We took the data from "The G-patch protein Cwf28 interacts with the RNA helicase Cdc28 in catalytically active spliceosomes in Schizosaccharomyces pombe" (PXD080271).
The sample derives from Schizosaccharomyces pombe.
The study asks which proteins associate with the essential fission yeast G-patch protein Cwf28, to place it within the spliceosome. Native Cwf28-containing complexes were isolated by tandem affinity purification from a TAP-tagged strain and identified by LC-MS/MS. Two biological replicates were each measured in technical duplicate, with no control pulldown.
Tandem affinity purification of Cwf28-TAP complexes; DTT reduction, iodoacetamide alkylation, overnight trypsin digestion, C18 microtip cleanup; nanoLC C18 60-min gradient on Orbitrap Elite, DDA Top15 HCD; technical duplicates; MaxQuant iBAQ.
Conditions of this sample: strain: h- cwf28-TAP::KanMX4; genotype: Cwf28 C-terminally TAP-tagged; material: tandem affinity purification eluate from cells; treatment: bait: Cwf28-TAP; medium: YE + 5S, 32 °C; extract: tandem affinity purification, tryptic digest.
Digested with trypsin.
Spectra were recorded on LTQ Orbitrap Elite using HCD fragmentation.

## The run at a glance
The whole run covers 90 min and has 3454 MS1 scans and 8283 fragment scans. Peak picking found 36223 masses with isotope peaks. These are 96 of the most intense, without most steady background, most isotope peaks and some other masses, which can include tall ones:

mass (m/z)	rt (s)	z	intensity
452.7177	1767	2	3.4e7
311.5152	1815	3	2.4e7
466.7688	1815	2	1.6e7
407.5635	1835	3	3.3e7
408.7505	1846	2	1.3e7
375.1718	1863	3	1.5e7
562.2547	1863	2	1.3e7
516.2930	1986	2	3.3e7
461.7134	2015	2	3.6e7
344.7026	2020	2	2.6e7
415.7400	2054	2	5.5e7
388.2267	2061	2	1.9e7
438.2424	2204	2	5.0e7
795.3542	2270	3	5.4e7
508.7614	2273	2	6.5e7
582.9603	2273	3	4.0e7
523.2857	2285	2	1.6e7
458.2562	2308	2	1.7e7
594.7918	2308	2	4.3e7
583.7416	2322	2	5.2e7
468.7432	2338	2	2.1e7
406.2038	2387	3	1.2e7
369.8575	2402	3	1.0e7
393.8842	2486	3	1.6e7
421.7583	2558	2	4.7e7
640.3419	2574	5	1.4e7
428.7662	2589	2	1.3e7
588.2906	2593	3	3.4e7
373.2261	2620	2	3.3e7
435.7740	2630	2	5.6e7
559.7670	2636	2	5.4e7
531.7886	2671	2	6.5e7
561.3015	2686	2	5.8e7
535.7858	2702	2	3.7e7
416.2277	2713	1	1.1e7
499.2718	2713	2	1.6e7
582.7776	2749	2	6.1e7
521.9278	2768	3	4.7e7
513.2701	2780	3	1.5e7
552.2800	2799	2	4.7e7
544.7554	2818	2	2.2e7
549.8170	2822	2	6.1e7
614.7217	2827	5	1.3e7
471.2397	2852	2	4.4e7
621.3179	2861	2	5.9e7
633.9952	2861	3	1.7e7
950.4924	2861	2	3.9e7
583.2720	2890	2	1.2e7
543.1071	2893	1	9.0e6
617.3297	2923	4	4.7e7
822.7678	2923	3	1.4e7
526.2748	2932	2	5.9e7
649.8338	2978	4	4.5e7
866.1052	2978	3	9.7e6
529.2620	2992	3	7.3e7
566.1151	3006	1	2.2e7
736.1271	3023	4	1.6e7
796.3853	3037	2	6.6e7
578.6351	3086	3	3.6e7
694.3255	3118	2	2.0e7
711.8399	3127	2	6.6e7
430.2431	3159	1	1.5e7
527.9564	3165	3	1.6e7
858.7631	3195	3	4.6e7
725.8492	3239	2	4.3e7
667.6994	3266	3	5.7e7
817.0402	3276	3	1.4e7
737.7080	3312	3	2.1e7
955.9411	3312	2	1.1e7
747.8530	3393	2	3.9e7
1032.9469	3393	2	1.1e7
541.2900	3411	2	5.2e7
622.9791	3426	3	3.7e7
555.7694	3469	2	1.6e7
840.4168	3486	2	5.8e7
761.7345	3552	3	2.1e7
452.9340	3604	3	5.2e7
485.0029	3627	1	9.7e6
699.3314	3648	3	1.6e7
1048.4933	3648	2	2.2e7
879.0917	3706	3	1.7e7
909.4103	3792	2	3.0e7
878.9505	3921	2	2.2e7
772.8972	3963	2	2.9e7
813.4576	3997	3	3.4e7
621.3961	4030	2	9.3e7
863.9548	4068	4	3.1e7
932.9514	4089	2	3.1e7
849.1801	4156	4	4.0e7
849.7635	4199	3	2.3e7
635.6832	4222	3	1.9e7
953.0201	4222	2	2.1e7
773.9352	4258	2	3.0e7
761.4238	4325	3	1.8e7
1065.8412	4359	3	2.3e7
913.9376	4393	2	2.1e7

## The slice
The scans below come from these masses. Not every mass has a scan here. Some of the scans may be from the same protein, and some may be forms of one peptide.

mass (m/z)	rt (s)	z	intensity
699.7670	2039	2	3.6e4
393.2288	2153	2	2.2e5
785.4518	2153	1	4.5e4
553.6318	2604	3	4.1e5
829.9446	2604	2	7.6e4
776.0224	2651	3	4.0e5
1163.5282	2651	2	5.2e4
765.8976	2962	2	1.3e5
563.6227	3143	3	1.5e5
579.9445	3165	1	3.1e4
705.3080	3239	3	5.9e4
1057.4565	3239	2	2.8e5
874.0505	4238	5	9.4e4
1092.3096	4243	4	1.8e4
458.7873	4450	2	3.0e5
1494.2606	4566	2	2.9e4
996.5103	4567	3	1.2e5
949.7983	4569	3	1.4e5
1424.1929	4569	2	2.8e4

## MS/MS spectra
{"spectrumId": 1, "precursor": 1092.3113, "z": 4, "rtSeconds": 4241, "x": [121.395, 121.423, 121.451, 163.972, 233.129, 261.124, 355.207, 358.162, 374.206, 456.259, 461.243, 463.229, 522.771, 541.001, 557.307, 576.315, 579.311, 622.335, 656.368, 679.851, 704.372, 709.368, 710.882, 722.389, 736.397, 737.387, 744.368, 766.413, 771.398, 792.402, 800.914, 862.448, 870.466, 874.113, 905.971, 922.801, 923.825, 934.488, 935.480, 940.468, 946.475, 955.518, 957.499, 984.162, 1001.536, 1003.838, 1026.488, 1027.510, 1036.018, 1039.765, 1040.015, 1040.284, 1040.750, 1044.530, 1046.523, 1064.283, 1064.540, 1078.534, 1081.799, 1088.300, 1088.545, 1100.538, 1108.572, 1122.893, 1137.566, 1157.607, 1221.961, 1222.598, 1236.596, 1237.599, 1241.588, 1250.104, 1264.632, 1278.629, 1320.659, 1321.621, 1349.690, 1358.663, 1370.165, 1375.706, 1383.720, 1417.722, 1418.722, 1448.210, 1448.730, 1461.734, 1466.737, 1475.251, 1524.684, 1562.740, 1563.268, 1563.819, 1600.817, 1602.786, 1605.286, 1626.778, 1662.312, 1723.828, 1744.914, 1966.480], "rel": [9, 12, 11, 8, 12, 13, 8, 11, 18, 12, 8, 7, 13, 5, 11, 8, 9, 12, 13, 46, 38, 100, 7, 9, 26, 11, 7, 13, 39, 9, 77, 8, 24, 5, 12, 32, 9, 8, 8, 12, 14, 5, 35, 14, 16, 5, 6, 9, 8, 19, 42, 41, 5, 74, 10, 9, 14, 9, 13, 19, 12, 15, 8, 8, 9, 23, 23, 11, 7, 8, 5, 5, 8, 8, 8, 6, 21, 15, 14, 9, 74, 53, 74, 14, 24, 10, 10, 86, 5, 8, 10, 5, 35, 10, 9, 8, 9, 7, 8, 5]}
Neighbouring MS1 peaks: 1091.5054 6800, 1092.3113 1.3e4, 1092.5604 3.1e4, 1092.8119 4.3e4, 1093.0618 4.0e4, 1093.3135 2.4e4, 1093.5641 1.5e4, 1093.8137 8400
Fragment matches: int(PY-CO) at 233.13; int(PY) at 261.12; y3 at 355.21; int(LED) at 358.16; int(LPY) at 374.21; y4 at 456.26; b4 at 463.23; y10++ at 522.77; y5 at 557.31; b5 at 576.32; y11++ at 579.31; b11++ at 622.34; y6 at 656.37; b12++ at 679.85; b6 at 704.37; y13++ at 709.37; b13++ at 736.40; y7 at 771.40; b14-NH3++ at 792.40; b14++ at 800.91; y8 at 870.47; b23+++ at 874.11; b16++ at 905.97; y25+++ at 922.80; b17++ at 934.49; y9-NH3 at 940.47; y9 at 957.50; b9 at 1001.54; y10-NH3 at 1027.51; y10 at 1044.53; y20++ at 1100.54; y11 at 1157.61; y22++ at 1250.10; y23++ at 1278.63; y12 at 1320.66; y25++ at 1383.72; y13 at 1417.72; b25++ at 1418.72; y26++ at 1448.21; b26-NH3++ at 1466.74; b26++ at 1475.25; b14 at 1600.82; b28++ at 1605.29; y29++ at 1626.78
Likeliest peptide: LPHDLQPSILEDLEPLGWIHTQSSELPYLSSVDVTTHAK
Chance of being right: 99%
From: Pre-mRNA-splicing factor spp42 (spp42, O14187)

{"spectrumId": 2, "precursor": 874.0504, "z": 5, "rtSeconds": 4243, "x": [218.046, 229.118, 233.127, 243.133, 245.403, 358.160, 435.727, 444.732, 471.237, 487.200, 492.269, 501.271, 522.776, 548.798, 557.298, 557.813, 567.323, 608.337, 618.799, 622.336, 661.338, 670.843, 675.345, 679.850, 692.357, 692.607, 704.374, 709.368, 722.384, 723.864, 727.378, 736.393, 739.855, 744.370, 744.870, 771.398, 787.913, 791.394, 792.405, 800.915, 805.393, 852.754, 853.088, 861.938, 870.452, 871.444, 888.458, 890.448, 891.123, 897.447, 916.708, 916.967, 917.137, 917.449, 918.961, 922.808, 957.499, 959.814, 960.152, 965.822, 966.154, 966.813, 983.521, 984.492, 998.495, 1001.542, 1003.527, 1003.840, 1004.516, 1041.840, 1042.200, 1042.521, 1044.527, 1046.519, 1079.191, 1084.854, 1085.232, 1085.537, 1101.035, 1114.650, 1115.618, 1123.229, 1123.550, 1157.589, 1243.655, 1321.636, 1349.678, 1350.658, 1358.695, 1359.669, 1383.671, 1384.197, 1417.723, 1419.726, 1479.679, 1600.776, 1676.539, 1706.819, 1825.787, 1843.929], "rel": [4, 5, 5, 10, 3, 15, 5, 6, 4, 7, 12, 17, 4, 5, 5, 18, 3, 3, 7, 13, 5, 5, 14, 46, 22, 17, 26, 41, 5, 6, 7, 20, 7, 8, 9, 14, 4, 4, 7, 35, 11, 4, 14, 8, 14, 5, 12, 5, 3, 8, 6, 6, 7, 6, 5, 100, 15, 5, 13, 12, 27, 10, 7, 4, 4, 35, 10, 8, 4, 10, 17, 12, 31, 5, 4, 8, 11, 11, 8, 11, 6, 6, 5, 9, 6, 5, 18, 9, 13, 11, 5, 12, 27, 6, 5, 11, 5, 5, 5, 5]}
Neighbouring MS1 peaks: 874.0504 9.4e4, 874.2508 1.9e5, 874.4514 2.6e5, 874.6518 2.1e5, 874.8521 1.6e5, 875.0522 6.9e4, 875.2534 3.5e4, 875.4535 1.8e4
Same neutral mass as scan 1, in a different charge state and at about the same time. Recurring here: scan 1's y7, y8, y9, y10, y10++, y13, y13++ and y25+++.
Fragment matches: int(DL) at 229.12; int(LE) at 243.13; int(LED) at 358.16; b8-H2O++ at 435.73; b8++ at 444.73; int(EDLE) at 487.20; b9-H2O++ at 492.27; b9++ at 501.27; y10++ at 522.78; y5 at 557.30; b10++ at 557.81; int(PLGWI) at 567.32; b11++ at 622.34; b12-H2O++ at 670.84; b12++ at 679.85; b6 at 704.37; y13++ at 709.37; b13-H2O++ at 727.38; b13++ at 736.39; y7 at 771.40; b14-NH3++ at 792.41; b14++ at 800.92; y23+++ at 852.75; y8 at 870.45; b8-NH3 at 871.44; b8 at 888.46; y24+++ at 890.45; y17++ at 917.45; y25+++ at 922.81; y9 at 957.50; y26+++ at 965.82; y26+++ iso1 at 966.15; b9-H2O at 983.52; b9 at 1001.54; y27+++ at 1003.53; y28+++ at 1041.84; y10 at 1044.53; y29+++ at 1084.85; b11 at 1243.66; b12 at 1358.70; y13 at 1417.72
Likeliest peptide: LPHDLQPSILEDLEPLGWIHTQSSELPYLSSVDVTTHAK
Chance of being right: 90%
From: Pre-mRNA-splicing factor spp42 (spp42, O14187)

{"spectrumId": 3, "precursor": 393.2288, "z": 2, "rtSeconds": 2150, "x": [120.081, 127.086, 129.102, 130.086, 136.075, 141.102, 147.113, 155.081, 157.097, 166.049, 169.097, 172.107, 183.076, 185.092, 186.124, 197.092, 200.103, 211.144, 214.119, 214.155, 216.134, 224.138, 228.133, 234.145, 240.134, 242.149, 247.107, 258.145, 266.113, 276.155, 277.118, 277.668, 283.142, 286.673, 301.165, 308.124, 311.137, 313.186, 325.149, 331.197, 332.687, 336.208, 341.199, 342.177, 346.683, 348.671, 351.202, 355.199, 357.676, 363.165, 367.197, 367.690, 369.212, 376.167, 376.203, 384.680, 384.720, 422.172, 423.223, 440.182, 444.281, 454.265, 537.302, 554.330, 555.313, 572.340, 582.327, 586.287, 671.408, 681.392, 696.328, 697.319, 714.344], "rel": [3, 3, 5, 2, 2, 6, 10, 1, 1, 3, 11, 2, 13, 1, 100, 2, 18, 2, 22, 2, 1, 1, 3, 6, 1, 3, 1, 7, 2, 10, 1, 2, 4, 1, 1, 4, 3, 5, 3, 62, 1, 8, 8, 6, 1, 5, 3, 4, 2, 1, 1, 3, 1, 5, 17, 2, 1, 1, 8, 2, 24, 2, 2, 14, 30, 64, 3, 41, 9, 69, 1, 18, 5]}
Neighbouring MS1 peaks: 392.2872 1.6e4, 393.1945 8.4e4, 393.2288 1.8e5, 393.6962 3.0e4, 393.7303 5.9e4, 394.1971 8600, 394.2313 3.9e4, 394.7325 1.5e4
Fragment matches: y1-H2O at 129.10; y1-NH3 at 130.09; y1 at 147.11; int(PS-CO) at 157.10; int(PS) at 185.09; a2 at 186.12; b2-NH3 at 197.09; int(LP) at 211.14; b2 at 214.12; int(QL-CO) at 214.16; y2-H2O at 216.13; int(VQ) at 228.13; y2 at 234.15; int(QL) at 242.15; y5-H2O++ at 277.67; y5++ at 286.67; y3-H2O at 313.19; b3-NH3 at 325.15; y3 at 331.20; y6++ at 336.21; b3 at 342.18; p-NH3++ at 384.72; y4 at 444.28; y5-H2O at 554.33; y5-NH3 at 555.31; y5 at 572.34; y6 at 671.41
Likeliest peptide: NVQLPSK
Chance of being right: 99%
From: Pre-mRNA-splicing factor spp42 (spp42, O14187)

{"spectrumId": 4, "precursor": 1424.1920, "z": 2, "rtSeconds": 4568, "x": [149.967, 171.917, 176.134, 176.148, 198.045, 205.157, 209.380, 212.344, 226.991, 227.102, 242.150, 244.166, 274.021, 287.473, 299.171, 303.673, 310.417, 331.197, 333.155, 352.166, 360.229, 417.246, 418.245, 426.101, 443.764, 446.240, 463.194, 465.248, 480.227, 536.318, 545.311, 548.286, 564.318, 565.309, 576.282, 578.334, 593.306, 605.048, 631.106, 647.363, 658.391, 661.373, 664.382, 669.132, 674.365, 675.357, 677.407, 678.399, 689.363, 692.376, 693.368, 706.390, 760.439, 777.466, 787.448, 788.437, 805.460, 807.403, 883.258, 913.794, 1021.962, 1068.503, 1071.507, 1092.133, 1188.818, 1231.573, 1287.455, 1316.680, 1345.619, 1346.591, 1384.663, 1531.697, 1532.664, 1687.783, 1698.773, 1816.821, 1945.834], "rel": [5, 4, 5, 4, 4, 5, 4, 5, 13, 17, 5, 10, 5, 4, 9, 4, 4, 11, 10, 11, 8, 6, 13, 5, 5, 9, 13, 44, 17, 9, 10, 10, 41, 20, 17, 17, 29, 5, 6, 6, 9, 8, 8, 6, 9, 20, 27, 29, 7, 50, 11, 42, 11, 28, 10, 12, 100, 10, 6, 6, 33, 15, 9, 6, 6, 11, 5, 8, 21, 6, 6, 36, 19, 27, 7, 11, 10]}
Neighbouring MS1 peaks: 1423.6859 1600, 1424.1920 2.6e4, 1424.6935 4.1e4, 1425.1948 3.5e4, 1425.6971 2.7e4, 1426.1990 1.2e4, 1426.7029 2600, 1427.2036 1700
Fragment matches: int(PE) at 227.10; b2 at 242.15; y2 at 244.17; b3 at 299.17; y3 at 331.20; int(QGF) at 333.16; int(GFF) at 352.17; int(FLV) at 360.23; a4 at 418.25; b4 at 446.24; int(GFFL) at 465.25; int(QGFF) at 480.23; a5 at 565.31; b5-NH3 at 576.28; b5 at 593.31; a6 at 678.40; b6-NH3 at 689.36; b6 at 706.39; a7 at 777.47; b7-H2O at 787.45; b7-NH3 at 788.44; b7 at 805.46; y8 at 807.40; y18++ at 1021.96; y10 at 1068.50; y19++ at 1071.51; y11 at 1231.57; b12 at 1316.68; y12 at 1345.62; y13 at 1531.70; y15 at 1687.78; y16 at 1816.82
Likeliest peptide: IQGFFLVPEEGVWNYNFNGASFSPK
Chance of being right: 99%
From: Pre-mRNA-splicing factor spp42 (spp42, O14187)

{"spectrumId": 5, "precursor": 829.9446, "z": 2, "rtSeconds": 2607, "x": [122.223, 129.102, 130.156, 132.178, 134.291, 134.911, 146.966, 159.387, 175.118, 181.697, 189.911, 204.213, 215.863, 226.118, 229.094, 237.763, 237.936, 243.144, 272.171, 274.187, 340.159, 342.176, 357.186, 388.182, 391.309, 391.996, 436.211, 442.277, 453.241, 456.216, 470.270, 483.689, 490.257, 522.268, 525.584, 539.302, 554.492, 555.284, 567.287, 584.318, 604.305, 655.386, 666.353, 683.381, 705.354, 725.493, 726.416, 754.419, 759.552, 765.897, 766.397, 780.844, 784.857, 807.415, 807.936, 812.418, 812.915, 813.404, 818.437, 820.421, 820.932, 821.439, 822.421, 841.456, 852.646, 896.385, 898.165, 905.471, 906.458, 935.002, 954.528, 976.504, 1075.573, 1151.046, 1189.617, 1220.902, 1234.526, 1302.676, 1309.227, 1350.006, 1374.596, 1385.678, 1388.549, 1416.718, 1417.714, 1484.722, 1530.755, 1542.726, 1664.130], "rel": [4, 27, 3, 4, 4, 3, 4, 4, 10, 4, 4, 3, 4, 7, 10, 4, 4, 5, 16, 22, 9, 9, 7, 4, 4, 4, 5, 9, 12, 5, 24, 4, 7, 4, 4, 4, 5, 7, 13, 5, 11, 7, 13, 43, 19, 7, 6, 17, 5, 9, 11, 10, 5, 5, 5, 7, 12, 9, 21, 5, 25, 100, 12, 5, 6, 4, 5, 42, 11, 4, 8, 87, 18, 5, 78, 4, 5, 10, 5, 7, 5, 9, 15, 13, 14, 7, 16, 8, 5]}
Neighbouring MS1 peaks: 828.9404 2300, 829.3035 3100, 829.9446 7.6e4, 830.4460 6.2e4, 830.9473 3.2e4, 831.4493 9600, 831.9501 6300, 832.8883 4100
Fragment matches: y1 at 175.12; b2-NH3 at 226.12; int(NN) at 229.09; b2 at 243.14; y2 at 274.19; b3-NH3 at 340.16; int(NNI) at 342.18; b3 at 357.19; a4 at 442.28; y8++ at 453.24; int(NNIN) at 456.22; b4 at 470.27; y4 at 490.26; b5-NH3 at 567.29; b5 at 584.32; y5 at 604.31; a6 at 655.39; b6-NH3 at 666.35; b6 at 683.38; y6 at 705.35; b7 at 754.42; y14++ at 765.90; y14++ iso1 at 766.40; y7 at 818.44; p-H2O++ at 820.93; p-NH3++ at 821.44; b8 at 841.46; y8 at 905.47; b9 at 954.53; y9 at 976.50; y10 at 1075.57; y11 at 1189.62; y12 at 1302.68; b13 at 1385.68; y13 at 1416.72; y13 iso1 at 1417.71
Likeliest peptide: KNNINVASLTNSEVR
Chance of being right: 99%
From: Pre-mRNA-splicing factor spp42 (spp42, O14187)

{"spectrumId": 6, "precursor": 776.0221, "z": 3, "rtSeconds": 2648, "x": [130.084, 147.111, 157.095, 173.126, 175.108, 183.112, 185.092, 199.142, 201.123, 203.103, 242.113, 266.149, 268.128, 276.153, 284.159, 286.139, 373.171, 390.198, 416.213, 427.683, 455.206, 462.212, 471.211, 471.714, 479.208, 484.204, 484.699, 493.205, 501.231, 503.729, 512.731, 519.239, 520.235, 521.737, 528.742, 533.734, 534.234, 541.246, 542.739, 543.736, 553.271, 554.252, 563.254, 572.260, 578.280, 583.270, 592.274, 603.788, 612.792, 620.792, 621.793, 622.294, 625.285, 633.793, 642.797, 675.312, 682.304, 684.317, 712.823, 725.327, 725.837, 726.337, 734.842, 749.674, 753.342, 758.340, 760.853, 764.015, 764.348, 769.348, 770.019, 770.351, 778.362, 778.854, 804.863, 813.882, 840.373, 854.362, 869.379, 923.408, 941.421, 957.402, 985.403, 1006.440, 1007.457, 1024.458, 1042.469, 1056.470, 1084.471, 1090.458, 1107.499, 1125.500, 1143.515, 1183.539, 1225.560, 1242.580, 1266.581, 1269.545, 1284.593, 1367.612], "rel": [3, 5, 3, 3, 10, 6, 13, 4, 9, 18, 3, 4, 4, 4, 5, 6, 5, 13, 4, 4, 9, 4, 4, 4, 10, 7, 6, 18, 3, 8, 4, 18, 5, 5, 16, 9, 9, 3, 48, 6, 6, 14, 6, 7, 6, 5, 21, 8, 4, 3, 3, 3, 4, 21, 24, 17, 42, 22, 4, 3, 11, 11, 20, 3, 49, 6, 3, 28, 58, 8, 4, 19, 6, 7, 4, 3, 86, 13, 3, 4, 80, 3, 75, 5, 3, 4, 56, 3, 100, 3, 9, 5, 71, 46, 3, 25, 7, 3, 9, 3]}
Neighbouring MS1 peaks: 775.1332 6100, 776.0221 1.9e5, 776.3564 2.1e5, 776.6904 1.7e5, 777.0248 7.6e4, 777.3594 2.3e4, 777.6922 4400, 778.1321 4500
Fragment matches: y1-NH3 at 130.08; y1 at 147.11; int(VT-CO) at 173.13; a2 at 175.11; int(VT-H2O) at 183.11; b2-H2O at 185.09; int(VV) at 199.14; int(VT) at 201.12; b2 at 203.10; y2 at 276.15; y3-NH3 at 373.17; y3 at 390.20; b4 at 416.21; b8++ at 427.68; y8-H2O++ at 462.21; y8++ at 471.21; y8++ iso1 at 471.71; b9-H2O++ at 484.20; b9++ at 493.21; y4-H2O at 501.23; y9-H2O++ at 512.73; y4 at 519.24; y9++ at 521.74; b10-H2O++ at 533.73; b10-H2O++ iso1 at 534.23; b10++ at 542.74; b5 at 553.27; y10-H2O++ at 563.25; y10++ at 572.26; b11-H2O++ at 583.27; b11++ at 592.27; y11-H2O++ at 612.79; y11++ at 621.79; y11++ iso1 at 622.29; b12-H2O++ at 633.79; b12++ at 642.80; y5 at 682.30; b13-H2O++ at 684.32; b7 at 725.33; b14-H2O++ at 734.84; y6 at 753.34; p-H2O+++ at 770.02; p-NH3+++ at 770.35; b15-H2O++ at 778.36; b15-NH3++ at 778.85; b16-H2O++ at 813.88; y7 at 840.37; b8 at 854.36; y8-H2O at 923.41; y8 at 941.42; a9 at 957.40; b9 at 985.40; y9-H2O at 1024.46; y9 at 1042.47; a10 at 1056.47; b10 at 1084.47; y10-H2O at 1125.50; y10 at 1143.52; b11 at 1183.54; y11-NH3 at 1225.56; y11 at 1242.58; b12-H2O at 1266.58; b12 at 1284.59; b13-H2O at 1367.61
Likeliest peptide: TTNVHGDEMVVTTTSAYENEK
Chance of being right: 99%
From: Pre-mRNA-splicing factor spp42 (spp42, O14187)

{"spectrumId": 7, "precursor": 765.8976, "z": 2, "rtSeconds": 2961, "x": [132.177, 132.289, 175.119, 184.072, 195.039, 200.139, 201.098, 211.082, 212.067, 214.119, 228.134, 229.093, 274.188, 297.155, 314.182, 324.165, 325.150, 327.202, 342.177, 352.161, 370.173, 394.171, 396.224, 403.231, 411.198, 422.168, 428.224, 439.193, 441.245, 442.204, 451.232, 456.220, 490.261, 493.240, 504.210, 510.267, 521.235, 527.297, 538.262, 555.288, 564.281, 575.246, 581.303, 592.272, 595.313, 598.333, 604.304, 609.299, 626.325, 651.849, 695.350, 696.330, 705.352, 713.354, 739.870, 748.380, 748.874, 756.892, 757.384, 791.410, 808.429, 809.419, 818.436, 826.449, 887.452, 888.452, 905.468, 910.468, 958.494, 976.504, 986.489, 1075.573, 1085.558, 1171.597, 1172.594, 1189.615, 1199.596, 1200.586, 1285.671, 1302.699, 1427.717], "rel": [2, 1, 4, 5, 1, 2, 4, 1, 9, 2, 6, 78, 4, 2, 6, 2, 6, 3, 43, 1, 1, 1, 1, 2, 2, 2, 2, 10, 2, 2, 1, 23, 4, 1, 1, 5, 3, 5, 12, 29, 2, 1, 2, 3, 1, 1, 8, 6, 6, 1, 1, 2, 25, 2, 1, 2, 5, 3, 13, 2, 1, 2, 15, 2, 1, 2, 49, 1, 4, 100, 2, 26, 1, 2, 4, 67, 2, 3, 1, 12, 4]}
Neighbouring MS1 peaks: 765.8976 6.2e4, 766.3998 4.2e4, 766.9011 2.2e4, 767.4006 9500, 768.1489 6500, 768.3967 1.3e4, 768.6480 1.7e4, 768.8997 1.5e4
Relative to scan 5, this peptide measures about 128.09 Da lighter. Shared peaks include that scan's y5, y6, y7, y8, y9, y10, y11 and y12. Moved by the same mass: that scan's b3 to 229.09 (b2 here), b4 to 342.18 (b3 here), b5 to 456.22 (b4 here), b6 to 555.29 (b5 here), b7 to 626.33 (b6 here).
Fragment matches: y1 at 175.12; int(NI-CO) at 200.14; a2 at 201.10; b2-H2O at 211.08; b2-NH3 at 212.07; int(NV) at 214.12; int(NI) at 228.13; b2 at 229.09; y2 at 274.19; a3 at 314.18; b3-H2O at 324.17; b3-NH3 at 325.15; int(INV) at 327.20; b3 at 342.18; y3 at 403.23; a4 at 428.22; b4-NH3 at 439.19; int(NINV) at 441.25; b4 at 456.22; y4 at 490.26; a5 at 527.30; b5-NH3 at 538.26; b5 at 555.29; y11++ at 595.31; a6 at 598.33; y5 at 604.30; b6-NH3 at 609.30; b6 at 626.33; y12++ at 651.85; b7-H2O at 695.35; b7-NH3 at 696.33; y6 at 705.35; b7 at 713.35; p-H2O++ at 756.89; p-NH3++ at 757.38; b8-H2O at 808.43; b8-NH3 at 809.42; y7 at 818.44; b8 at 826.45; y8-H2O at 887.45; y8 at 905.47; b9-NH3 at 910.47; y9-H2O at 958.49; y9 at 976.50; y10 at 1075.57; y11-H2O at 1171.60; y11-NH3 at 1172.59; y11 at 1189.62; y12-NH3 at 1285.67; y12 at 1302.70
Likeliest peptide: NNINVASLTNSEVR
Chance of being right: 99%
From: Pre-mRNA-splicing factor spp42 (spp42, O14187)

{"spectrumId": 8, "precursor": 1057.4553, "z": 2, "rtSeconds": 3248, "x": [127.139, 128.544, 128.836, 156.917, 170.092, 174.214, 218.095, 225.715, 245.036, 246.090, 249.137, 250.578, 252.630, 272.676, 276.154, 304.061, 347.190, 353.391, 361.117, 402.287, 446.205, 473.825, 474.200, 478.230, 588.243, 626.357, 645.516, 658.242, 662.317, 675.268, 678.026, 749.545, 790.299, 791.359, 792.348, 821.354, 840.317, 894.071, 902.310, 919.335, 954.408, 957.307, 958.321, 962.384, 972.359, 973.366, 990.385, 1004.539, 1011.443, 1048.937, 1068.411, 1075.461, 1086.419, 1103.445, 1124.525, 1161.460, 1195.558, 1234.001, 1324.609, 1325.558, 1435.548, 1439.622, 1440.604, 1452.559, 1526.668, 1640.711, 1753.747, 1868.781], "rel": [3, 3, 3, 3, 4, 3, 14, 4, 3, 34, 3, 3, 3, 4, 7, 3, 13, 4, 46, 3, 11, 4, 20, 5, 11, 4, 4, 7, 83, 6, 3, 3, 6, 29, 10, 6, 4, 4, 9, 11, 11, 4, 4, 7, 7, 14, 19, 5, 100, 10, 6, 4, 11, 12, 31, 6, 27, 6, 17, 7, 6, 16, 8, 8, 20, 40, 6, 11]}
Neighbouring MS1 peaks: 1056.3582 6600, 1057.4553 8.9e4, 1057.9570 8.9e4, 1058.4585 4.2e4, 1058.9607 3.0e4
Fragment matches: a2 at 218.10; b2 at 246.09; y2 at 276.15; y3 at 347.19; b3 at 361.12; a4 at 446.21; b4 at 474.20; y4 at 478.23; b5 at 588.24; b6-NH3 at 658.24; y6 at 662.32; b6 at 675.27; b7 at 790.30; y7 at 791.36; b8-NH3 at 902.31; b8 at 919.34; y8 at 954.41; a9 at 962.38; b9-H2O at 972.36; b9-NH3 at 973.37; b9 at 990.39; y9 at 1011.44; p-NH3++ at 1048.94; y10 at 1124.53; y11 at 1195.56; y12 at 1324.61; b13-NH3 at 1435.55; y13 at 1439.62; y14 at 1526.67; y15 at 1640.71
Likeliest peptide: NMDINSDEAIGYEPSMAEK
Chance of being right: 99%
From: Pre-mRNA-splicing factor spp42 (spp42, O14187)

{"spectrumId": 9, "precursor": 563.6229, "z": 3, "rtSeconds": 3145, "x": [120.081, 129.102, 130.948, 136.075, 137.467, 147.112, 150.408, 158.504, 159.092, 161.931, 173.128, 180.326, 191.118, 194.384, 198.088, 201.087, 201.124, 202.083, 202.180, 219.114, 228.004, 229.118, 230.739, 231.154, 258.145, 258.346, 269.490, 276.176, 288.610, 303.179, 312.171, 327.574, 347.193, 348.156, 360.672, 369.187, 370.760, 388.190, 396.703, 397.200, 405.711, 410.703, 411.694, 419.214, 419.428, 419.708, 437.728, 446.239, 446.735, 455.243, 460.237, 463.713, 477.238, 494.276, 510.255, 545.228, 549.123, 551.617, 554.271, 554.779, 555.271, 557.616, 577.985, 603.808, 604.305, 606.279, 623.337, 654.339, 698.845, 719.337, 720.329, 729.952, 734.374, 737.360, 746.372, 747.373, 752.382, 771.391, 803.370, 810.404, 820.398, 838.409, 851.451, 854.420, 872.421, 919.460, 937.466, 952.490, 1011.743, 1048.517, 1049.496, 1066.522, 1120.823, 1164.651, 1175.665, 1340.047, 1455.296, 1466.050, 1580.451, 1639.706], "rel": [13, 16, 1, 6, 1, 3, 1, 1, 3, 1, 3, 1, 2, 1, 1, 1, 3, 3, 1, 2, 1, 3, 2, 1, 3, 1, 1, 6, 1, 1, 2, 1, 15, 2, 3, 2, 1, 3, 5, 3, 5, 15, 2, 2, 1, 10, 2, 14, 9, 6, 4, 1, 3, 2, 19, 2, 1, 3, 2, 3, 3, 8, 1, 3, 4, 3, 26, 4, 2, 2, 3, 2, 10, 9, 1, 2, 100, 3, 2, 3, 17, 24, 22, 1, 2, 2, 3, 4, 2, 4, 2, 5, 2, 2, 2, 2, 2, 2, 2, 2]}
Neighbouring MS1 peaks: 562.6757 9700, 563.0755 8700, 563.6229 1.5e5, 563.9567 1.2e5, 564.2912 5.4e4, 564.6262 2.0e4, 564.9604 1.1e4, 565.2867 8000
Fragment matches: imm F at 120.08; y1-H2O at 129.10; imm Y at 136.08; y1 at 147.11; int(TV-CO) at 173.13; int(FA-CO) at 191.12; int(AE) at 201.09; int(TV) at 201.12; int(FA) at 219.11; int(VE) at 229.12; y2-H2O at 258.15; y5++ at 312.17; y3 at 347.19; int(FAE) at 348.16; b6-NH3++ at 360.67; b6++ at 369.19; b7-H2O++ at 410.70; b7++ at 419.71; b8-H2O++ at 460.24; int(ELYA) at 477.24; b4 at 494.28; y4 at 510.26; p-H2O+++ at 557.62; y5 at 623.34; b12-NH3++ at 698.85; b6-NH3 at 720.33; y6-H2O at 734.37; b6 at 737.36; y6 at 752.38; y13++ at 771.39; b7-H2O at 820.40; b7 at 838.41; y7 at 851.45; b8-H2O at 919.46; b8 at 937.47; y8 at 952.49; b9-H2O at 1048.52; b9-NH3 at 1049.50; b9 at 1066.52
Likeliest peptide: FKFAENTVELYAEK
Chance of being right: 99%
From: Small ribosomal subunit protein uS3 (rps3, O60128)

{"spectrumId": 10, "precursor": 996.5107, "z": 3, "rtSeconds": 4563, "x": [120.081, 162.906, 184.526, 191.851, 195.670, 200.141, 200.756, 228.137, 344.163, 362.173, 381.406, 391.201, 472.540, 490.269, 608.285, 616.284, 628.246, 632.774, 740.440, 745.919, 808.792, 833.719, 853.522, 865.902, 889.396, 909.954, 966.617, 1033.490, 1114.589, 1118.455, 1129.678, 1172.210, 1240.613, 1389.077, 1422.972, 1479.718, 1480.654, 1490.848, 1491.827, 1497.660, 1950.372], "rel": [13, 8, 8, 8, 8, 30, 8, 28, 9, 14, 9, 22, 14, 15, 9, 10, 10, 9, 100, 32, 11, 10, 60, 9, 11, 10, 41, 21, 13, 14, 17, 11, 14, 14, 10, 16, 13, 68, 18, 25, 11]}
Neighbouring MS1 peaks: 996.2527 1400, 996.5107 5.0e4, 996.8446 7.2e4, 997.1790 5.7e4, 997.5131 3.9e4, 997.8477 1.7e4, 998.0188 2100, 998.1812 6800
Fragment matches: imm F at 120.08; a2 at 200.14; b2 at 228.14; int(PYT-H2O) at 344.16; int(PYT) at 362.17; b3 at 391.20; b4 at 490.27; y6 at 740.44; y12++ at 745.92; y7 at 853.52; y8 at 966.62; b9 at 1033.49; y9 at 1129.68; y21-H2O++ at 1240.61; b13-NH3 at 1480.65; y12 at 1490.85; b13 at 1497.66
Likeliest peptide: NIYVNSDNISETFPYTYILPQNLLR
Chance of being right: 90%
From: Pre-mRNA-splicing factor spp42 (spp42, O14187)

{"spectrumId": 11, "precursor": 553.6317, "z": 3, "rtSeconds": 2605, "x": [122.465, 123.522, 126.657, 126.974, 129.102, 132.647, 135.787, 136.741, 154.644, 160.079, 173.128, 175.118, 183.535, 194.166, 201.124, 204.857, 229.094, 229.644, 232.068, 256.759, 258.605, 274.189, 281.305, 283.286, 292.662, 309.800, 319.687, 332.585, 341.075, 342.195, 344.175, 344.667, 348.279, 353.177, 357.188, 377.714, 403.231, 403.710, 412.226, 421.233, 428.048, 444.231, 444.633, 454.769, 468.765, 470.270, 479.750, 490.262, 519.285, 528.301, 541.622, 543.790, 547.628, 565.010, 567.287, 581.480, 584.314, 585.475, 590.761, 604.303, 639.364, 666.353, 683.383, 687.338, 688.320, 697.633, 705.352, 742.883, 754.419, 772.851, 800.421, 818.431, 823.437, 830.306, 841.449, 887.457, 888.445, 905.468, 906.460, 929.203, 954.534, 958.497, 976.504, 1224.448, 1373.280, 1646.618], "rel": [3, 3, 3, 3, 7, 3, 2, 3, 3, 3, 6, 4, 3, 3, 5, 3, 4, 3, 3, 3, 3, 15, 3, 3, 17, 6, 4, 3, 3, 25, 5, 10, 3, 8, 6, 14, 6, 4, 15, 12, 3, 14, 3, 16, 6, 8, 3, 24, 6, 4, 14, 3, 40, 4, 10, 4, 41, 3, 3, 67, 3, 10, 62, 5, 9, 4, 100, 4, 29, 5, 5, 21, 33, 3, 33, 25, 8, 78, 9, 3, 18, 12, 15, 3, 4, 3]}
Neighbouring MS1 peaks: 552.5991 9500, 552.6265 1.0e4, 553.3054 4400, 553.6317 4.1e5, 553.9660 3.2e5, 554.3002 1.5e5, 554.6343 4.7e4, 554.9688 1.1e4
Same neutral mass as scan 5, at another charge and at about the same time. Recurring here: scan 5's y1, y2, y4, y5, y6, y7, y8 and y9.
Fragment matches: int(SL-CO) at 173.13; y1 at 175.12; int(SL) at 201.12; int(NN) at 229.09; y2 at 274.19; b5++ at 292.66; b6++ at 342.20; y6-H2O++ at 344.18; y6-NH3++ at 344.67; y6++ at 353.18; b3 at 357.19; b7++ at 377.71; y3 at 403.23; b8-H2O++ at 412.23; b8++ at 421.23; y8-H2O++ at 444.23; b9-H2O++ at 468.77; b4 at 470.27; y9-H2O++ at 479.75; y4 at 490.26; b10-H2O++ at 519.29; b10++ at 528.30; p-H2O+++ at 547.63; b5-NH3 at 567.29; b5 at 584.31; y5 at 604.30; b6-NH3 at 666.35; b6 at 683.38; y6-H2O at 687.34; y6-NH3 at 688.32; y6 at 705.35; b14++ at 742.88; b7 at 754.42; y7-H2O at 800.42; y7 at 818.43; b8-H2O at 823.44; b8 at 841.45; y8-H2O at 887.46; y8-NH3 at 888.45; y8 at 905.47; b9 at 954.53; y9-H2O at 958.50; y9 at 976.50
Likeliest peptide: KNNINVASLTNSEVR
Chance of being right: 99%
From: Pre-mRNA-splicing factor spp42 (spp42, O14187)

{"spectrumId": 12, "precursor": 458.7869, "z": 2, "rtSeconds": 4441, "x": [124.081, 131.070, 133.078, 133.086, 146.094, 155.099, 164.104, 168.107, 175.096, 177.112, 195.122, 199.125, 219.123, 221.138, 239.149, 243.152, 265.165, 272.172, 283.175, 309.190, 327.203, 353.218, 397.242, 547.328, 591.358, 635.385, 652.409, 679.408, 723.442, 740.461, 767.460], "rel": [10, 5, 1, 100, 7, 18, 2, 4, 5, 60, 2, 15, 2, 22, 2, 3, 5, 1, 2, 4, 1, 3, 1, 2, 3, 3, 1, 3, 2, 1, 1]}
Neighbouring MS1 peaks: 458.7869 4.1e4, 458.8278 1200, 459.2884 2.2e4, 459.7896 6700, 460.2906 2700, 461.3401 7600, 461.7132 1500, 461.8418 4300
Fragment matches: no ion series assigned
Likeliest peptide: no confident match

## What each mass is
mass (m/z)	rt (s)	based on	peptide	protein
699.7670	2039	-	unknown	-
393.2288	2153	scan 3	NVQLPSK	spp42
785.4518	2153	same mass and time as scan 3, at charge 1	NVQLPSK	spp42
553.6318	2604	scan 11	KNNINVASLTNSEVR	spp42
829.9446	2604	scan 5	KNNINVASLTNSEVR	spp42
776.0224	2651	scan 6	TTNVHGDEMVVTTTSAYENEK	spp42
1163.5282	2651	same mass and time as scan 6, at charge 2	TTNVHGDEMVVTTTSAYENEK	spp42
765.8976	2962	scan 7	NNINVASLTNSEVR	spp42
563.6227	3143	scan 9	FKFAENTVELYAEK	rps3
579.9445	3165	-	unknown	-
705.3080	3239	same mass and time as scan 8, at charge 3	NMDINSDEAIGYEPSMAEK	spp42
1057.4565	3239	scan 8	NMDINSDEAIGYEPSMAEK	spp42
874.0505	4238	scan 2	LPHDLQPSILEDLEPLGWIHTQSSELPYLSSVDVTTHAK	spp42
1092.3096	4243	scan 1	LPHDLQPSILEDLEPLGWIHTQSSELPYLSSVDVTTHAK	spp42
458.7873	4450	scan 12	unknown	-
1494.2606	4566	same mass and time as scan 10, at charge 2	NIYVNSDNISETFPYTYILPQNLLR	spp42
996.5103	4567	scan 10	NIYVNSDNISETFPYTYILPQNLLR	spp42
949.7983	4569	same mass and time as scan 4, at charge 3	IQGFFLVPEEGVWNYNFNGASFSPK	spp42
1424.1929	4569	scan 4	IQGFFLVPEEGVWNYNFNGASFSPK	spp42

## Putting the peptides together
- Scans 1, 2, 3, 4, 5, 6, 7, 8, 10 and 11: 8 peptides of Pre-mRNA-splicing factor spp42 (spp42, O14187). These scans cover residues 2018-2032, 2070-2090, 2113-2137, 2181-2226, 2268-2286 and 2295-2319 of its 2363 residues.